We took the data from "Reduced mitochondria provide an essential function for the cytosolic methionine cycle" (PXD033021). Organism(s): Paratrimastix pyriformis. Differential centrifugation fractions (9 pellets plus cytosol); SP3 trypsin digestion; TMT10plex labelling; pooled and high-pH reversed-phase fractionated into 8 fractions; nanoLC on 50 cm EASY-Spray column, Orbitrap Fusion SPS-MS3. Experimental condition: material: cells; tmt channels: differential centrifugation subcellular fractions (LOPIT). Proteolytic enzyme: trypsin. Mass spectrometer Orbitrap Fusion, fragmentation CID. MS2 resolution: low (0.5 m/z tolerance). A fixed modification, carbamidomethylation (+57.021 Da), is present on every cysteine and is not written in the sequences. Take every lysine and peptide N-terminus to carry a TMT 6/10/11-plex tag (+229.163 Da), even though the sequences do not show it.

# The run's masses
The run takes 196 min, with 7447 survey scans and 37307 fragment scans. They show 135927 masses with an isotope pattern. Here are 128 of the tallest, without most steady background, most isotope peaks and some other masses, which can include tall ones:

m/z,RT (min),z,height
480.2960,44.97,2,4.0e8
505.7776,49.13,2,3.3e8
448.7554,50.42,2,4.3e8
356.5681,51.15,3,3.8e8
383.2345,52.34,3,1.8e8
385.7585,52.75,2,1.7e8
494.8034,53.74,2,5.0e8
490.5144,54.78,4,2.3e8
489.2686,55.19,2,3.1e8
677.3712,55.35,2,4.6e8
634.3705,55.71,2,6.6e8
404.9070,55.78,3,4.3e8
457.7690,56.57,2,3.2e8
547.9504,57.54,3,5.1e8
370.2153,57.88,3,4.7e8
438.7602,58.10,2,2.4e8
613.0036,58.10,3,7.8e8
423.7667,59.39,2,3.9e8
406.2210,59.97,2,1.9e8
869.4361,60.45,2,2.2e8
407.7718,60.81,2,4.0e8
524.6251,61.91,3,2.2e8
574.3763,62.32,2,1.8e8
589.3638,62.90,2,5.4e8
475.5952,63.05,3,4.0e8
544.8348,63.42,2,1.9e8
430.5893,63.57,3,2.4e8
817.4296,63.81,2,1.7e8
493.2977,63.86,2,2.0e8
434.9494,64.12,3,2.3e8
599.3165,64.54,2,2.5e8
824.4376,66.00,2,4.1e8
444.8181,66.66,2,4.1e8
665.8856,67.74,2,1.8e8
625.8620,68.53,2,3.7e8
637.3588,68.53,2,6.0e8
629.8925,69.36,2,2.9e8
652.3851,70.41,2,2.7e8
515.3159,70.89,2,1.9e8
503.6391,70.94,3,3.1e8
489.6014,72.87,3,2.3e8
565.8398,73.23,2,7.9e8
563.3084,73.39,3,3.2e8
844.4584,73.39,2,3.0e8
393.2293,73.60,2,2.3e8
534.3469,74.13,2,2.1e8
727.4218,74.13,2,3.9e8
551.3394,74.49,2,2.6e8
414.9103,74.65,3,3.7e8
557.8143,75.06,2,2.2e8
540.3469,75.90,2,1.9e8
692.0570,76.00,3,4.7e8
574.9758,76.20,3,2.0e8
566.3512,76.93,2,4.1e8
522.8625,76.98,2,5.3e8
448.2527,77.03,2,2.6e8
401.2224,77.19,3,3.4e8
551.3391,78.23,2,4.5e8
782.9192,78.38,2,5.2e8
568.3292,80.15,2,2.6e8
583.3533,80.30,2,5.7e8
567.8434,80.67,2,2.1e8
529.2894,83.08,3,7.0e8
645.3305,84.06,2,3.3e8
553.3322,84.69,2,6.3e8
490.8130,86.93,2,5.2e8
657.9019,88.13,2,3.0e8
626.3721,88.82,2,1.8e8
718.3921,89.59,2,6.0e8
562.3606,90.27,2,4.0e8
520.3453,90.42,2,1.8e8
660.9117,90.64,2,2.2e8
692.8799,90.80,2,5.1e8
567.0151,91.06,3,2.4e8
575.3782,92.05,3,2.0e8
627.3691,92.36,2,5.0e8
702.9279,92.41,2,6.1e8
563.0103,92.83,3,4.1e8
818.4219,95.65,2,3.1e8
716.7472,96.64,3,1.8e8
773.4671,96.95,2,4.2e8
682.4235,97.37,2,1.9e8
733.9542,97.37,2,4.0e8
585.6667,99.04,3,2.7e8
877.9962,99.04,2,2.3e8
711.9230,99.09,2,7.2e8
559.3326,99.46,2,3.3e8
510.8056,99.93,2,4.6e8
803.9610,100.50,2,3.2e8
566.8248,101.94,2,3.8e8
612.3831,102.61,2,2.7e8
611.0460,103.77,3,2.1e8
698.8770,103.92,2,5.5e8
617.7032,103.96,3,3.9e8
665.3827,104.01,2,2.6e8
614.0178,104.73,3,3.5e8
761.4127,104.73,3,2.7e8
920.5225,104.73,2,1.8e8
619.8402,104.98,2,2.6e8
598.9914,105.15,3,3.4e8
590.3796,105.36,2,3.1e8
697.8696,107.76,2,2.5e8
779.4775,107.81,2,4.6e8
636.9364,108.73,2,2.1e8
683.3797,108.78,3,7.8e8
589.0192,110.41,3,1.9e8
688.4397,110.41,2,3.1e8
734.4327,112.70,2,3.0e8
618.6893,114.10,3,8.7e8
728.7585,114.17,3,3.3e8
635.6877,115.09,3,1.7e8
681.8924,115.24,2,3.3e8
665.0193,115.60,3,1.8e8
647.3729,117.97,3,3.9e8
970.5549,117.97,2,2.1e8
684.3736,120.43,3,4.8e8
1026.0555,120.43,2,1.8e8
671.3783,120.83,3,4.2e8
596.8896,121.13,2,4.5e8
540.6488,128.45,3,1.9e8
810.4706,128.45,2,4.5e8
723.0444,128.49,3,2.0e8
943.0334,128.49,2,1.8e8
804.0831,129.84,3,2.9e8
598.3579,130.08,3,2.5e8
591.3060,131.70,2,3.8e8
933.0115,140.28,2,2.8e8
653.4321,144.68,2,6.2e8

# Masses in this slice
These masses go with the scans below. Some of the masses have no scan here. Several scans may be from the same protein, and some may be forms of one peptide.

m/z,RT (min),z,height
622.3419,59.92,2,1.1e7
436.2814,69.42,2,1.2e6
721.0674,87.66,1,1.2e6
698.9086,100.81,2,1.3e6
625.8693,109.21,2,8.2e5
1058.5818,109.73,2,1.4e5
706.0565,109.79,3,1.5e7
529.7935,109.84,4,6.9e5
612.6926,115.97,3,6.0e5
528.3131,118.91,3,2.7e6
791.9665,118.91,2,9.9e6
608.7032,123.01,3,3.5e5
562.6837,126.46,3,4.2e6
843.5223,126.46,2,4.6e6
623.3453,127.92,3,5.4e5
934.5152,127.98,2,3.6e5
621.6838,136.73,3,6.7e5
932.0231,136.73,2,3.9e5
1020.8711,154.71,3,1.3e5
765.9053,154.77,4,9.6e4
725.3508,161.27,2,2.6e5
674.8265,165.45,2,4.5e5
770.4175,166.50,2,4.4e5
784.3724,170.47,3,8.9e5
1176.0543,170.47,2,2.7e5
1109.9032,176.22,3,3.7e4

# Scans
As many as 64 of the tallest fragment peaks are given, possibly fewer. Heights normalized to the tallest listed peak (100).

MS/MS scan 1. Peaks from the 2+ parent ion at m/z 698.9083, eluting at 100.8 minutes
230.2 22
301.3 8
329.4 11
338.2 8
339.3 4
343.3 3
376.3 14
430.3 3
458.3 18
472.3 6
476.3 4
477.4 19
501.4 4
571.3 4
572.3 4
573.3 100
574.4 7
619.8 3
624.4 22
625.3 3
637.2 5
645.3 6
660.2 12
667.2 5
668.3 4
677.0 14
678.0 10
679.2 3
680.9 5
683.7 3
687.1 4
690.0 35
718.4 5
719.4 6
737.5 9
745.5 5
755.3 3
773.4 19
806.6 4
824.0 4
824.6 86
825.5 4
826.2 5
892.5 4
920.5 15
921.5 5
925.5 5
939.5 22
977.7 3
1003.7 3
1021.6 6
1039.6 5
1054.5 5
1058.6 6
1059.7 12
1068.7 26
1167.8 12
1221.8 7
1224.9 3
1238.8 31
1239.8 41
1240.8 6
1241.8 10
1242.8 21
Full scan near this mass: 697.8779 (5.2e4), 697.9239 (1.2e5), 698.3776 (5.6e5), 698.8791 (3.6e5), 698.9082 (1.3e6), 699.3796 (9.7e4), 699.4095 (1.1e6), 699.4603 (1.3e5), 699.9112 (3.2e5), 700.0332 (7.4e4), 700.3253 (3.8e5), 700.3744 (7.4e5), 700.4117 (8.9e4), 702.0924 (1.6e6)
Matches:
1. VEDSLFTK, probability 99%
Protein: Right handed beta helix domain-containing protein (PAPYR_3208, A0ABQ8UN16)
Marked peaks:
301.3: a1
329.4: b1
376.3: y1
430.3: a2
458.3: b2
477.4: y2
573.3: b3
574.4: b3 isotope
624.4: y3
625.3: y3 isotope
660.2: b4
690.0: p-H2O++
737.5: y4
745.5: a5
773.4: b5
824.6: y5
825.5: y5 isotope
892.5: a6
920.5: b6
939.5: y6
1021.6: b7
1068.7: y7

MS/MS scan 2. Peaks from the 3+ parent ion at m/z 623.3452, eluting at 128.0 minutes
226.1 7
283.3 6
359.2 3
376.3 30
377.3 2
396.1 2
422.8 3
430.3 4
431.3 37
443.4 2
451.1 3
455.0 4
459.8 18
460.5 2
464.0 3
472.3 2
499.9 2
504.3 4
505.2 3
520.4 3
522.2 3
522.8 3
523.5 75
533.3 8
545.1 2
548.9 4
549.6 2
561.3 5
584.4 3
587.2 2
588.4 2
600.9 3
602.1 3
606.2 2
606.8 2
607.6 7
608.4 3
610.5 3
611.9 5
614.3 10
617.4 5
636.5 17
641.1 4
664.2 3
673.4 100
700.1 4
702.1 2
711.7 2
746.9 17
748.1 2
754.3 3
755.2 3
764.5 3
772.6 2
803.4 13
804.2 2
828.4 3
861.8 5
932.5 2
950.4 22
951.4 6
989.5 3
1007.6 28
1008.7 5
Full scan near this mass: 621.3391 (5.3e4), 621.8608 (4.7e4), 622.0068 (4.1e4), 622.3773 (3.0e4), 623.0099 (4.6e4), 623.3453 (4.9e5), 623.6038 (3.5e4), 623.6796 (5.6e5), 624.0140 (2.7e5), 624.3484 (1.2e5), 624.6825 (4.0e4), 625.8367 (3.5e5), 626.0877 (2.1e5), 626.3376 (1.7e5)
Matches:
1. SIDEEFGPQLFK, probability 99%
Protein: Proteasome subunit alpha type-6-B (PAPYR_4888, A0ABQ8UIP3)
Marked peaks:
376.3: y1
377.3: y1 isotope
430.3: b2
431.3: y5++
459.8: y6++
523.5: y2
636.5: y3
673.4: b10++
746.9: b11++
764.5: y4
803.4: b5
804.2: b5 isotope
950.4: b6
951.4: b6 isotope
1007.6: b7
1008.7: b7 isotope

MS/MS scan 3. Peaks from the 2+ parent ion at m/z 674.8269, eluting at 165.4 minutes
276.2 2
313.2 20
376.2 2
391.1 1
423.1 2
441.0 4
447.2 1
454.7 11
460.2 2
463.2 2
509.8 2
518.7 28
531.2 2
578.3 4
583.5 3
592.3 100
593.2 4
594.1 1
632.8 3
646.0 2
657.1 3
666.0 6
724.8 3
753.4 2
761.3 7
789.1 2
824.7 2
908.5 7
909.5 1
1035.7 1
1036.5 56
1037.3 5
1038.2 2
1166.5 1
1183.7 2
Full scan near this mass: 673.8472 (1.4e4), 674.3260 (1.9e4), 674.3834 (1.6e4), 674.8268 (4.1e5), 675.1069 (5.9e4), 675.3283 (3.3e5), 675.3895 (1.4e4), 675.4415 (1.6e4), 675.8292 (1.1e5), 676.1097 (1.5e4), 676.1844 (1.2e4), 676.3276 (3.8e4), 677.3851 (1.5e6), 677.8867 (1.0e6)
Matches:
1. MVADDFQFF, probability 99%
Protein: Proteasome subunit alpha type-6-B (PAPYR_4888, A0ABQ8UIP3)
Marked peaks:
313.2: y2
441.0: y3
531.2: b3
666.0: p-H2O++
761.3: b5
908.5: b6
909.5: b6 isotope
1036.5: b7
1037.3: b7 isotope

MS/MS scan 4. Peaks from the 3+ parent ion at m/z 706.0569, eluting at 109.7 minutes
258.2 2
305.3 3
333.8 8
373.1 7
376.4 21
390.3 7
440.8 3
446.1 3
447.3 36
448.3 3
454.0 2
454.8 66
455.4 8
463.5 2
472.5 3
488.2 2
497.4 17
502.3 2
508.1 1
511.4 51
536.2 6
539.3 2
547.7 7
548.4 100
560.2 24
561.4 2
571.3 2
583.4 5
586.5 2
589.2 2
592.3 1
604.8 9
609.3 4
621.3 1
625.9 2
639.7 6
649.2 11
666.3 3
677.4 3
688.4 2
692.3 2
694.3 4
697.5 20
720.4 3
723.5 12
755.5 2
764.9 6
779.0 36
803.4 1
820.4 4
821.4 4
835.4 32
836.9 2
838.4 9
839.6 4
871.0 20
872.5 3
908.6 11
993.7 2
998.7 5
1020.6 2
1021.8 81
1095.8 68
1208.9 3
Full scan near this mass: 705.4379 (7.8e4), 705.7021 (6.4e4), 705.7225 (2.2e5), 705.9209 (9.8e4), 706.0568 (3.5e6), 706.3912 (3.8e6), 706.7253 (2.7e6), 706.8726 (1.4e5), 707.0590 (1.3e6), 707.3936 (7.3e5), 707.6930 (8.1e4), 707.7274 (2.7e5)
Matches:
1. LEHGIEIPCDYLAK, probability 99%
Protein: Proteasome subunit alpha type-6-B (PAPYR_4888, A0ABQ8UIP3)
Marked peaks:
305.3: b3++
333.8: b4++
376.4: y1
390.3: b5++
447.3: y2
448.3: y2 isotope
454.8: b6++
472.5: b2
511.4: b7++
539.3: y7-H2O++
548.4: y7++
560.2: y3 or b8++
604.8: y8++
609.3: b3
666.3: b4
697.5: b10++
723.5: y4
779.0: b11++
821.4: y5-NH3
835.4: b12++
838.4: y5
839.6: y5 isotope
871.0: b13++
908.6: b6
998.7: y6
1021.8: b7
1095.8: y7

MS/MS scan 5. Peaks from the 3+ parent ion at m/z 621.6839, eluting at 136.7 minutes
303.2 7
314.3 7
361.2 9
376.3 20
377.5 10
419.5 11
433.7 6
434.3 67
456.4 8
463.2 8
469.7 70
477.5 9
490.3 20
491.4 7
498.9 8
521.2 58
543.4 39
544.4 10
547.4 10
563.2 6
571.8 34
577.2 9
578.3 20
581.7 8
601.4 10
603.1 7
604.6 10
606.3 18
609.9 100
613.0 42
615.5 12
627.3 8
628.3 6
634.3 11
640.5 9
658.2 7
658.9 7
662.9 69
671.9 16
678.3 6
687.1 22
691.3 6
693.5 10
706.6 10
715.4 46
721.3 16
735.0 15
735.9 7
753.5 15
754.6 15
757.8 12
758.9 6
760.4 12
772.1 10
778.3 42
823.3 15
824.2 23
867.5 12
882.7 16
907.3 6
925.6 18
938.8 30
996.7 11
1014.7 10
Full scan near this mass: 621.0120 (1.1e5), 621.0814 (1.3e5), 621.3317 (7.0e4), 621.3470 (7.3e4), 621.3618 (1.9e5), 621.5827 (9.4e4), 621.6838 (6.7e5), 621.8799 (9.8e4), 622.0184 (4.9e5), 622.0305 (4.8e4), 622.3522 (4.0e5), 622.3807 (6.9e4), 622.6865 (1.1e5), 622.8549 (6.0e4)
Matches:
1. TNVPLLAFGSISMQR, probability 99%
Protein: Uncharacterized protein (PAPYR_175, A0ABQ8UWV8)
Marked peaks:
434.3: y3
463.2: y8++
469.7: b7++
498.9: y9++
521.2: y4
543.4: b8++
571.8: b9++
603.1: y11-H2O++
615.5: b10++
634.3: y5
662.9: b11-H2O++
671.9: b11++
706.6: b12-H2O++
715.4: b12++
721.3: y6
754.6: b5
772.1: b13-H2O++
778.3: y7
867.5: b6
925.6: y8
938.8: b7
996.7: y9

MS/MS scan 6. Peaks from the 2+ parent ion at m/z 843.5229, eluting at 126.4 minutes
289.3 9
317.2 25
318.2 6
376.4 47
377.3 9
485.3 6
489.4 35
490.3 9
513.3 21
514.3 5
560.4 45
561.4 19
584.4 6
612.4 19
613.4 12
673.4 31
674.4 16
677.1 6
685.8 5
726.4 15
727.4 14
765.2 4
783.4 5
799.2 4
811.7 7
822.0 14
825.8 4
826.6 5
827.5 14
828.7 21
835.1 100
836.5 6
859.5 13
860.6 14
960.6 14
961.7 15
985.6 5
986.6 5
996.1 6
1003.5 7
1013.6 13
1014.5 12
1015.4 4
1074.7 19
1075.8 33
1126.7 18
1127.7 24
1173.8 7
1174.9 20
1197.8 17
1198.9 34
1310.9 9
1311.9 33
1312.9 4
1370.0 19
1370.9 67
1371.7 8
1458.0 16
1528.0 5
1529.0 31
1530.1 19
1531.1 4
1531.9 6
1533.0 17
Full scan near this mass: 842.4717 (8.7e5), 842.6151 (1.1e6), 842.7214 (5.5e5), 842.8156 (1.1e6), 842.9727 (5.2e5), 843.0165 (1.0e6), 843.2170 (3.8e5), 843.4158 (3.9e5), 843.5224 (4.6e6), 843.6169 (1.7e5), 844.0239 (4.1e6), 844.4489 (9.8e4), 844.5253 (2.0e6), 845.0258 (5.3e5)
Matches:
1. SPVVNTWLAIK, probability 99%
Protein: CDP-diacylglycerol--inositol 3-phosphatidyltransferase (PAPYR_1205, A0ABQ8USD7)
Marked peaks:
289.3: a1
317.2: b1
376.4: y1
377.3: y1 isotope
485.3: a3
489.4: y2
490.3: y2 isotope
513.3: b3
514.3: b3 isotope
560.4: y3
561.4: y3 isotope
584.4: a4
612.4: b4
673.4: y4
674.4: y4 isotope
726.4: b5
827.5: b6
859.5: y5
960.6: y6
985.6: a7
1013.6: b7
1074.7: y7
1126.7: b8
1173.8: y8
1197.8: b9
1310.9: b10
1370.0: y10

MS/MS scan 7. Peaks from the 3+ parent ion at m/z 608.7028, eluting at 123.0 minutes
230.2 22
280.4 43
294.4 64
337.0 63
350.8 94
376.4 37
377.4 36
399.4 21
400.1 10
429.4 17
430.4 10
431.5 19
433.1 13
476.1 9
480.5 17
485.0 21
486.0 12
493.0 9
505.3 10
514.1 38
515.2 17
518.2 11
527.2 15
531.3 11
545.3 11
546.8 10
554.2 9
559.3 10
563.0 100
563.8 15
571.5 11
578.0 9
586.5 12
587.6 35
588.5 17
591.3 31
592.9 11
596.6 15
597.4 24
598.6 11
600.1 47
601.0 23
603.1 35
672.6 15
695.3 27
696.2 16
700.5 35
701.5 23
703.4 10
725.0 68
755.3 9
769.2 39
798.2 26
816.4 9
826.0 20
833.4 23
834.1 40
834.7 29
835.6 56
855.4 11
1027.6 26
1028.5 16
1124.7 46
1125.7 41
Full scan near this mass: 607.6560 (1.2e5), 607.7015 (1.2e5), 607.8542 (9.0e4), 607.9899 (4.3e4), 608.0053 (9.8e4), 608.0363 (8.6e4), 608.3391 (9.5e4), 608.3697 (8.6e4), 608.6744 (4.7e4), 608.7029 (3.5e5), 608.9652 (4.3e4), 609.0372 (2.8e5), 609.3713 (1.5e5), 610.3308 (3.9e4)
Matches:
1. KLPPGTFW[Trp->Kynurenin]FLR, probability 90%
Protein: CDP-diacylglycerol--inositol 3-phosphatidyltransferase (PAPYR_1205, A0ABQ8USD7)
Marked peaks:
294.4: b1++
350.8: b2++
399.4: b3++
527.2: b6++
563.0: y9++
587.6: b1
588.5: b1 isotope
603.1: p-H2O+++
672.6: a2
700.5: b2
769.2: b9++
826.0: b10++
1027.6: y8
1028.5: y8 isotope
1124.7: y9
1125.7: y9 isotope

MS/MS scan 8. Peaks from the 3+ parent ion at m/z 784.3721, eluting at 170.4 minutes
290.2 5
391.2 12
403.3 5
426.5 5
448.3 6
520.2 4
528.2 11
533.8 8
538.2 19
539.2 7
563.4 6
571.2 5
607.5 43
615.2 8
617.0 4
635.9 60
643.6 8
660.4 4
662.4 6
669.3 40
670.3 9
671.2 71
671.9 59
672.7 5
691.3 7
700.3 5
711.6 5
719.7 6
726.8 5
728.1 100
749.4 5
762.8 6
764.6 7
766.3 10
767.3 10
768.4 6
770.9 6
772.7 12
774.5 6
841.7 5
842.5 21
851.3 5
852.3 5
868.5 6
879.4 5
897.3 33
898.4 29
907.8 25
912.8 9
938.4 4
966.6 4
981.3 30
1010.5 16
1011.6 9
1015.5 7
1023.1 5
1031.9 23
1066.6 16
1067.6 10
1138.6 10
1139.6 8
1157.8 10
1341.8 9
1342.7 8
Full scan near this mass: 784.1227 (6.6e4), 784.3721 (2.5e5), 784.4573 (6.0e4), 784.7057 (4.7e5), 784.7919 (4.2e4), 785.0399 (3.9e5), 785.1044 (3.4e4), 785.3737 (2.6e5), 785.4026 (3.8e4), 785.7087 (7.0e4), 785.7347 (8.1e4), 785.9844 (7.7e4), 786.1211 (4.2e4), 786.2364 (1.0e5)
Matches:
1. AFDQCSQFGAILDMFTDR, probability 99%
Protein: CDP-diacylglycerol--inositol 3-phosphatidyltransferase (PAPYR_1205, A0ABQ8USD7)
Marked peaks:
290.2: y2
391.2: y3
448.3: b2
520.2: y4-H2O
538.2: y4
539.2: y4 isotope
563.4: b3
607.5: b8++
635.9: b9++
643.6: y11++
662.4: b10-H2O++
669.3: y5
670.3: y5 isotope
671.2: b10++
691.3: b4
728.1: b11++
766.3: y6-H2O
851.3: b5
879.4: y7-H2O
897.3: y7
907.8: b14++
938.4: b6
981.3: b15++
1010.5: y8
1011.6: y8 isotope
1031.9: b16++
1066.6: b7
1067.6: b7 isotope
1138.6: y10
1139.6: y10 isotope

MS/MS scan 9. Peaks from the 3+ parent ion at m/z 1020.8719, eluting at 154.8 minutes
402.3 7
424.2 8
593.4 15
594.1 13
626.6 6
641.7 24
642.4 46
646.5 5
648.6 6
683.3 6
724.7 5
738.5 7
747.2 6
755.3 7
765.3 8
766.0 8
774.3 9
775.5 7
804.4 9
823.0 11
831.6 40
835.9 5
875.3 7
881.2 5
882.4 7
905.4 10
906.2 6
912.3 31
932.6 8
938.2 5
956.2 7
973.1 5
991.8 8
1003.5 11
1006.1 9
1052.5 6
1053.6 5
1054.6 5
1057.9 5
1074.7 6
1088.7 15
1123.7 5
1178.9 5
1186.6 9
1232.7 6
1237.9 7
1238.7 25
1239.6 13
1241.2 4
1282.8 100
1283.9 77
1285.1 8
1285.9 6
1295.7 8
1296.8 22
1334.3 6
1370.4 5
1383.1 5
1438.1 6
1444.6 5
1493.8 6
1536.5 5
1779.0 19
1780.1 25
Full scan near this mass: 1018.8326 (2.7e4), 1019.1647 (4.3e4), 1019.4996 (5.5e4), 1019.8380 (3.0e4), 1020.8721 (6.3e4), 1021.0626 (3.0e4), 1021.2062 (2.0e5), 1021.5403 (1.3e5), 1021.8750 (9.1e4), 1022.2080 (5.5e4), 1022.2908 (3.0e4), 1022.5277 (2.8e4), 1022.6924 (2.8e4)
Matches:
1. TAPFQMFADGPTWVPPPLLPVHQER, probability 99%
Protein: Uncharacterized protein (PAPYR_3266, A0ABQ8USC1)
Marked peaks:
402.3: b2
593.4: y10++
646.5: b4
738.5: b12-H2O++
831.6: b13-H2O++
912.3: y16++
991.8: y8
1052.5: b7
1053.6: b7 isotope
1088.7: y9
1123.7: b8
1238.7: b9
1239.6: b9 isotope
1282.8: y11
1283.9: y11 isotope
1295.7: b10
1370.4: b23-H2O++
1493.8: b12
1779.0: b14
1780.1: b14 isotope

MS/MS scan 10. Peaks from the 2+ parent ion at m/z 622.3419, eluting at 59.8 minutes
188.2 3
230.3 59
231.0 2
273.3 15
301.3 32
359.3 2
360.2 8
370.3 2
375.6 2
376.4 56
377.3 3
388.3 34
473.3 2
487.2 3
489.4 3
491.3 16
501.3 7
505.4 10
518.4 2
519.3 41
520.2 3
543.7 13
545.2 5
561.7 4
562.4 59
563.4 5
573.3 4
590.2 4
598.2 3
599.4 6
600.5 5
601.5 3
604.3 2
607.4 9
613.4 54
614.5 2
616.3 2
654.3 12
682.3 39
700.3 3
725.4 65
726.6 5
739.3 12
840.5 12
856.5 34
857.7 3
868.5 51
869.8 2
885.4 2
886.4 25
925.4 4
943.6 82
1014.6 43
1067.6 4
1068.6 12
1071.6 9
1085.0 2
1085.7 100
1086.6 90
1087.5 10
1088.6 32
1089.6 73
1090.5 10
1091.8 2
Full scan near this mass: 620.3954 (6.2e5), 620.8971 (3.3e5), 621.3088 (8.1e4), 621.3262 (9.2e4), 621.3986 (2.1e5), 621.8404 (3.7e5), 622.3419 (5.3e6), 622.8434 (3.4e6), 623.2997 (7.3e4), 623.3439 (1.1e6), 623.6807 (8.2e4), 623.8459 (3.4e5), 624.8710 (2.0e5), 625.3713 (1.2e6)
Matches:
1. ASMYGEK, probability 99%
Protein: CDP-diacylglycerol--inositol 3-phosphatidyltransferase (PAPYR_1205, A0ABQ8USD7)
Marked peaks:
273.3: a1
301.3: b1
359.3: y1-NH3
360.2: a2
370.3: b2-H2O
376.4: y1
377.3: y1 isotope
388.3: b2
491.3: a3
501.3: b3-H2O
505.4: y2
519.3: b3
520.2: b3 isotope
562.4: y3
563.4: y3 isotope
613.4: p-H2O++
654.3: a4
682.3: b4
725.4: y4
739.3: b5
840.5: a6
856.5: y5
868.5: b6
925.4: y6-H2O
943.6: y6

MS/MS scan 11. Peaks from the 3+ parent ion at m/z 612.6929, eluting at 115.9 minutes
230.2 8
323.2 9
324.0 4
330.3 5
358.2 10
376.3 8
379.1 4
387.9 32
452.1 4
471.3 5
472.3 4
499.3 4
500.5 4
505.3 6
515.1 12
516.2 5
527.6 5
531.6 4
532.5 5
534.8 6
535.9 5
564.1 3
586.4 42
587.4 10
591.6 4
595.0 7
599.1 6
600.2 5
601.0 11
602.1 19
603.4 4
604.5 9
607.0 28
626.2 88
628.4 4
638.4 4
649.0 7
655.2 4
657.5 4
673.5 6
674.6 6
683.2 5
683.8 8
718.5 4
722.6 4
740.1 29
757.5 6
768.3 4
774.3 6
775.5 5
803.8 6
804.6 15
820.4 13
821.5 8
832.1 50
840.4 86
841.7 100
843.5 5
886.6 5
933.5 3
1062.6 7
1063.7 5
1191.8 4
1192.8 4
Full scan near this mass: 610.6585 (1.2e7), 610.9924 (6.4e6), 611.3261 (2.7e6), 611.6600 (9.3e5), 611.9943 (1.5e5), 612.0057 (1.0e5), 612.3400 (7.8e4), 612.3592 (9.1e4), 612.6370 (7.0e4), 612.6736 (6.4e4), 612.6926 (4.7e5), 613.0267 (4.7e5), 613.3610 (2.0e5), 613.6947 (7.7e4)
Matches:
1. QIDSFLEEIKR, probability 99%
Protein: Uncharacterized protein (PAPYR_3266, A0ABQ8USC1)
Marked peaks:
323.2: y3++
330.3: a1
358.2: b1
387.9: y4++
471.3: b2
532.5: y2
586.4: b3
587.4: b3 isotope
607.0: p-H2O+++
626.2: y8++
673.5: b4
683.8: y9++
740.1: y10++
757.5: y4-NH3
820.4: b5
821.5: b5 isotope
933.5: b6
1062.6: b7
1063.7: b7 isotope
1191.8: b8

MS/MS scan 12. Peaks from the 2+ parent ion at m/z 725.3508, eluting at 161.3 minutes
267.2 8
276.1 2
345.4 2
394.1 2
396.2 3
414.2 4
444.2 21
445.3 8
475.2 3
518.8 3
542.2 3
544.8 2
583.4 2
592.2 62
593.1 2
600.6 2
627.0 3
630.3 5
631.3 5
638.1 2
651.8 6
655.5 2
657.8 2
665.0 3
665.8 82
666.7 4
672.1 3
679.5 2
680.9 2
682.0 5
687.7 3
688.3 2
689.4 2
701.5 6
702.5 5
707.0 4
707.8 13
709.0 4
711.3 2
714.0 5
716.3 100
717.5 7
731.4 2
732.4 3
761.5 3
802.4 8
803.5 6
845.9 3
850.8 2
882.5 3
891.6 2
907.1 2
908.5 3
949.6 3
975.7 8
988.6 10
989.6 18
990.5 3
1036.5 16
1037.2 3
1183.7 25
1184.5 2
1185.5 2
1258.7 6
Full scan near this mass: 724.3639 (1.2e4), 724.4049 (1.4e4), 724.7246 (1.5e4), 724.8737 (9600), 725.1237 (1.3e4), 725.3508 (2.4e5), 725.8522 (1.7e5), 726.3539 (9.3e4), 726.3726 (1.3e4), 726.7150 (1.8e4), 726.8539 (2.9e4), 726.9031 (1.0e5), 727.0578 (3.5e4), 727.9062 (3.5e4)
Relative to scan 3, this peptide measures about 101.05 Da heavier. The peaks in common include that scan's b5, b6 and b7. Moved by the same mass: scan 3's y2 to 414.2 (y3 here), y3 to 542.2 (y4 here).
Matches:
1. MVADDFQFFT, probability 99%
Protein: Proteasome subunit alpha type-6-B (PAPYR_4888, A0ABQ8UIP3)
Marked peaks:
267.2: y2
396.2: y3-H2O
414.2: y3
542.2: y4
716.3: p-H2O++
761.5: b5
908.5: b6
1036.5: b7
1183.7: b8
1184.5: b8 isotope

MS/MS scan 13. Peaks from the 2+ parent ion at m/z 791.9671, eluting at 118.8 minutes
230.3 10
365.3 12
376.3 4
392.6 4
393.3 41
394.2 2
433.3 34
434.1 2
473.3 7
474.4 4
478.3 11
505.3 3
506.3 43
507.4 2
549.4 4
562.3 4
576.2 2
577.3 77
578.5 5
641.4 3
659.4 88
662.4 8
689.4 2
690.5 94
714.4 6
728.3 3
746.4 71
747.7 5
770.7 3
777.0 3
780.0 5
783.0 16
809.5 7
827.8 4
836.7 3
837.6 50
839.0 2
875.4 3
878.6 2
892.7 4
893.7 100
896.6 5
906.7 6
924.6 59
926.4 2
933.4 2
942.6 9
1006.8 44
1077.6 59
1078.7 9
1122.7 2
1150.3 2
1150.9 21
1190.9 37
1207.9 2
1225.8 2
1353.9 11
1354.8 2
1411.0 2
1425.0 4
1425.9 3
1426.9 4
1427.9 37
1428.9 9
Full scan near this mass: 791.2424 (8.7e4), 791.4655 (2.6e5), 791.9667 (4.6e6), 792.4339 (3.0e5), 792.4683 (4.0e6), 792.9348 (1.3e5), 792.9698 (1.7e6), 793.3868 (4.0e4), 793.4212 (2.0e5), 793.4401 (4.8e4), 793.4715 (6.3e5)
Matches:
1. YIAIFSPEGK, probability 99%
Protein: Proteasome subunit alpha type-6-B (PAPYR_4888, A0ABQ8UIP3)
Marked peaks:
365.3: a1
376.3: y1
393.3: b1
394.2: b1 isotope
433.3: y2
434.1: y2 isotope
478.3: a2
506.3: b2
507.4: b2 isotope
549.4: a3
562.3: y3
577.3: b3
578.5: b3 isotope
641.4: y4-H2O
659.4: y4
662.4: a4
690.5: b4
728.3: y5-H2O
746.4: y5
783.0: p-H2O++
809.5: a5
837.6: b5
875.4: y6-H2O
893.7: y6
896.6: a6
906.7: b6-H2O
924.6: b6
1006.8: y7
1077.6: y8
1078.7: y8 isotope
1150.9: b8
1190.9: y9
1207.9: b9

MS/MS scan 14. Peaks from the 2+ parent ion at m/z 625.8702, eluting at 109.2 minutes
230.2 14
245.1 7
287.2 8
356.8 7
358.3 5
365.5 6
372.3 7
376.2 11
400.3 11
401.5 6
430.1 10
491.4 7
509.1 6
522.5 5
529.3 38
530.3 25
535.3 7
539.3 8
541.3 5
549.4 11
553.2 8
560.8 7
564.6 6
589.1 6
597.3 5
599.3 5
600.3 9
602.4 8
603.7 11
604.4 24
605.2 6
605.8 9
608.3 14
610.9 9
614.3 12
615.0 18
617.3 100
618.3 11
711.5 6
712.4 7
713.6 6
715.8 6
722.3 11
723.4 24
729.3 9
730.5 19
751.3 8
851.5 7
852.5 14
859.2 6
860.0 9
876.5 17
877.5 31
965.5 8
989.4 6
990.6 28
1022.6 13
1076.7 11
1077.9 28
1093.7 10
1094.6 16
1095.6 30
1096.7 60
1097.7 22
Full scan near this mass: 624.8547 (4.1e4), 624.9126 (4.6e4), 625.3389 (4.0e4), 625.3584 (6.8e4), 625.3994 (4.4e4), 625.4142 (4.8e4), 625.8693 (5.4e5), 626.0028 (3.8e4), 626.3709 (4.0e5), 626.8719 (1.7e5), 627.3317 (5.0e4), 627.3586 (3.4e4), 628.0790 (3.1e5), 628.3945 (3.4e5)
Matches:
1. GLEVTFLSR, probability 90%
Protein: Uncharacterized protein (PAPYR_3266, A0ABQ8USC1)
Marked peaks:
245.1: y2-NH3
287.2: b1
358.3: y3-NH3
372.3: a2
400.3: b2
529.3: b3
617.3: p-H2O++
711.5: b5-H2O
712.4: b5-NH3
722.3: y6
729.3: b5
851.5: y7
876.5: b6
989.4: b7
1076.7: b8

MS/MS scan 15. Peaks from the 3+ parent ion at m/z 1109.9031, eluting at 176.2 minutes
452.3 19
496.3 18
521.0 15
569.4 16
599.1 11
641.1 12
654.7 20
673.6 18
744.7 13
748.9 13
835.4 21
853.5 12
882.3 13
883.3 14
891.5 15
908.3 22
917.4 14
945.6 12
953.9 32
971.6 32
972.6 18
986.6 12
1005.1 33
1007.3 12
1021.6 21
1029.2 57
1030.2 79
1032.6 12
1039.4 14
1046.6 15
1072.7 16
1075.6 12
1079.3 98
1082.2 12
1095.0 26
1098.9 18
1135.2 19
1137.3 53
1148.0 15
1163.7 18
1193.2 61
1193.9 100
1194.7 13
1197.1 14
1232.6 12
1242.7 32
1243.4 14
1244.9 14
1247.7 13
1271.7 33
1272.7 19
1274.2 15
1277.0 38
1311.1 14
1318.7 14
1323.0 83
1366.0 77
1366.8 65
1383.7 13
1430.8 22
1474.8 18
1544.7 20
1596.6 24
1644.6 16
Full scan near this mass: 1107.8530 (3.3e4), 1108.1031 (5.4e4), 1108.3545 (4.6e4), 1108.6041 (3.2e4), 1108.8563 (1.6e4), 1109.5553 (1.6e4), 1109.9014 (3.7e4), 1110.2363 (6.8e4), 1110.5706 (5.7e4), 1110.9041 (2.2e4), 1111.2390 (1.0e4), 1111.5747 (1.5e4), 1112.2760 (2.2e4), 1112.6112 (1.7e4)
Matches: unknown

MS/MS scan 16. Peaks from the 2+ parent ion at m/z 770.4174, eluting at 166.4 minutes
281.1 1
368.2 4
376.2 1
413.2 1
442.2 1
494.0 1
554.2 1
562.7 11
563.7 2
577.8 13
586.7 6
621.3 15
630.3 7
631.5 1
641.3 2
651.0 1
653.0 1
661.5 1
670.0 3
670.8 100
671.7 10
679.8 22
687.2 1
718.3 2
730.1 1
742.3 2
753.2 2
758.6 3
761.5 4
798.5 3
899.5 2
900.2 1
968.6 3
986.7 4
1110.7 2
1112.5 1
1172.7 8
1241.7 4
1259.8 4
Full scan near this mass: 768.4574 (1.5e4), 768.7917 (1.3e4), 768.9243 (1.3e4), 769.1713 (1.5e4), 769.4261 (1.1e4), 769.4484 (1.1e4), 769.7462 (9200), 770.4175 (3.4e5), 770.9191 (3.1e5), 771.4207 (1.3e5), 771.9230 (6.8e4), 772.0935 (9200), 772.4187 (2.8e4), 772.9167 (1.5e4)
Matches:
1. VIQDLTSWSVY, probability 90%
Protein: CDP-diacylglycerol--inositol 3-phosphatidyltransferase (PAPYR_1205, A0ABQ8USD7)
Marked peaks:
368.2: y3
554.2: y4
742.3: y6
761.5: p-H2O++
798.5: b5
899.5: b6
968.6: b7-H2O
986.7: b7
1172.7: b8
1241.7: b9-H2O
1259.8: b9

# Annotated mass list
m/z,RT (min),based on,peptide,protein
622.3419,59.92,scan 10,ASMYGEK,CDP-diacylglycerol--inositol 3-phosphatidyltransferase (A0ABQ8USD7)
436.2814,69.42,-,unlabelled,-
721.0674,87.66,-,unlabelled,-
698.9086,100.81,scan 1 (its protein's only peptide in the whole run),VEDSLFTK,Right handed beta helix domain-containing protein (A0ABQ8UN16) (rests on one peptide)
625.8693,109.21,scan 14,GLEVTFLSR,Uncharacterized protein (A0ABQ8USC1)
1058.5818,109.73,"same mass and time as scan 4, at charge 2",LEHGIEIPCDYLAK,Proteasome subunit alpha type-6-B (A0ABQ8UIP3)
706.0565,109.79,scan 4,LEHGIEIPCDYLAK,Proteasome subunit alpha type-6-B (A0ABQ8UIP3)
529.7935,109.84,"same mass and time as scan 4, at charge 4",LEHGIEIPCDYLAK,Proteasome subunit alpha type-6-B (A0ABQ8UIP3)
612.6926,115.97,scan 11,QIDSFLEEIKR,Uncharacterized protein (A0ABQ8USC1)
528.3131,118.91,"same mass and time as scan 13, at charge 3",YIAIFSPEGK,Proteasome subunit alpha type-6-B (A0ABQ8UIP3)
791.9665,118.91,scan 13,YIAIFSPEGK,Proteasome subunit alpha type-6-B (A0ABQ8UIP3)
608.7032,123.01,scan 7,KLPPGTFW[Trp->Kynurenin]FLR,CDP-diacylglycerol--inositol 3-phosphatidyltransferase (A0ABQ8USD7)
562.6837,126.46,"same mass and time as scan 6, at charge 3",SPVVNTWLAIK,CDP-diacylglycerol--inositol 3-phosphatidyltransferase (A0ABQ8USD7)
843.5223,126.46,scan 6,SPVVNTWLAIK,CDP-diacylglycerol--inositol 3-phosphatidyltransferase (A0ABQ8USD7)
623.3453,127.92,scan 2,SIDEEFGPQLFK,Proteasome subunit alpha type-6-B (A0ABQ8UIP3)
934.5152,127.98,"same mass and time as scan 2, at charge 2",SIDEEFGPQLFK,Proteasome subunit alpha type-6-B (A0ABQ8UIP3)
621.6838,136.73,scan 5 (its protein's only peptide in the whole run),TNVPLLAFGSISMQR,Uncharacterized protein (A0ABQ8UWV8) (rests on one peptide)
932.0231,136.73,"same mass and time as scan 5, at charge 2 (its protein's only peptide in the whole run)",TNVPLLAFGSISMQR,Uncharacterized protein (A0ABQ8UWV8) (rests on one peptide)
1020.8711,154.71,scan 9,TAPFQMFADGPTWVPPPLLPVHQER,Uncharacterized protein (A0ABQ8USC1)
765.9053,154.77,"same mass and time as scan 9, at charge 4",TAPFQMFADGPTWVPPPLLPVHQER,Uncharacterized protein (A0ABQ8USC1)
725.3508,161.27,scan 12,MVADDFQFFT,Proteasome subunit alpha type-6-B (A0ABQ8UIP3)
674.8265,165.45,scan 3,MVADDFQFF,Proteasome subunit alpha type-6-B (A0ABQ8UIP3)
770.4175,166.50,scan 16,VIQDLTSWSVY,CDP-diacylglycerol--inositol 3-phosphatidyltransferase (A0ABQ8USD7)
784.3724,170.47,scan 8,AFDQCSQFGAILDMFTDR,CDP-diacylglycerol--inositol 3-phosphatidyltransferase (A0ABQ8USD7)
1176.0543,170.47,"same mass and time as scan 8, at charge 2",AFDQCSQFGAILDMFTDR,CDP-diacylglycerol--inositol 3-phosphatidyltransferase (A0ABQ8USD7)
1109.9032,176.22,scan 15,unlabelled,-

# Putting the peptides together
- Scans 2, 3, 4, 12 and 13: 5 peptides of Proteasome subunit alpha type-6-B (PAPYR_4888, A0ABQ8UIP3). These scans cover residues 1683-1692, 1774-1797 and 1813-1824 of its 1914 residues.
- Scans 6, 7, 8, 10 and 16: 5 peptides of CDP-diacylglycerol--inositol 3-phosphatidyltransferase (PAPYR_1205, A0ABQ8USD7). These scans cover residues 4-14, 16-26, 74-91, 130-136 and 140-150 of its 229 residues.
- Scans 9, 11 and 14: 3 peptides of Uncharacterized protein (PAPYR_3266, A0ABQ8USC1). These scans cover residues 123-133, 406-430 and 629-637 of its 1097 residues.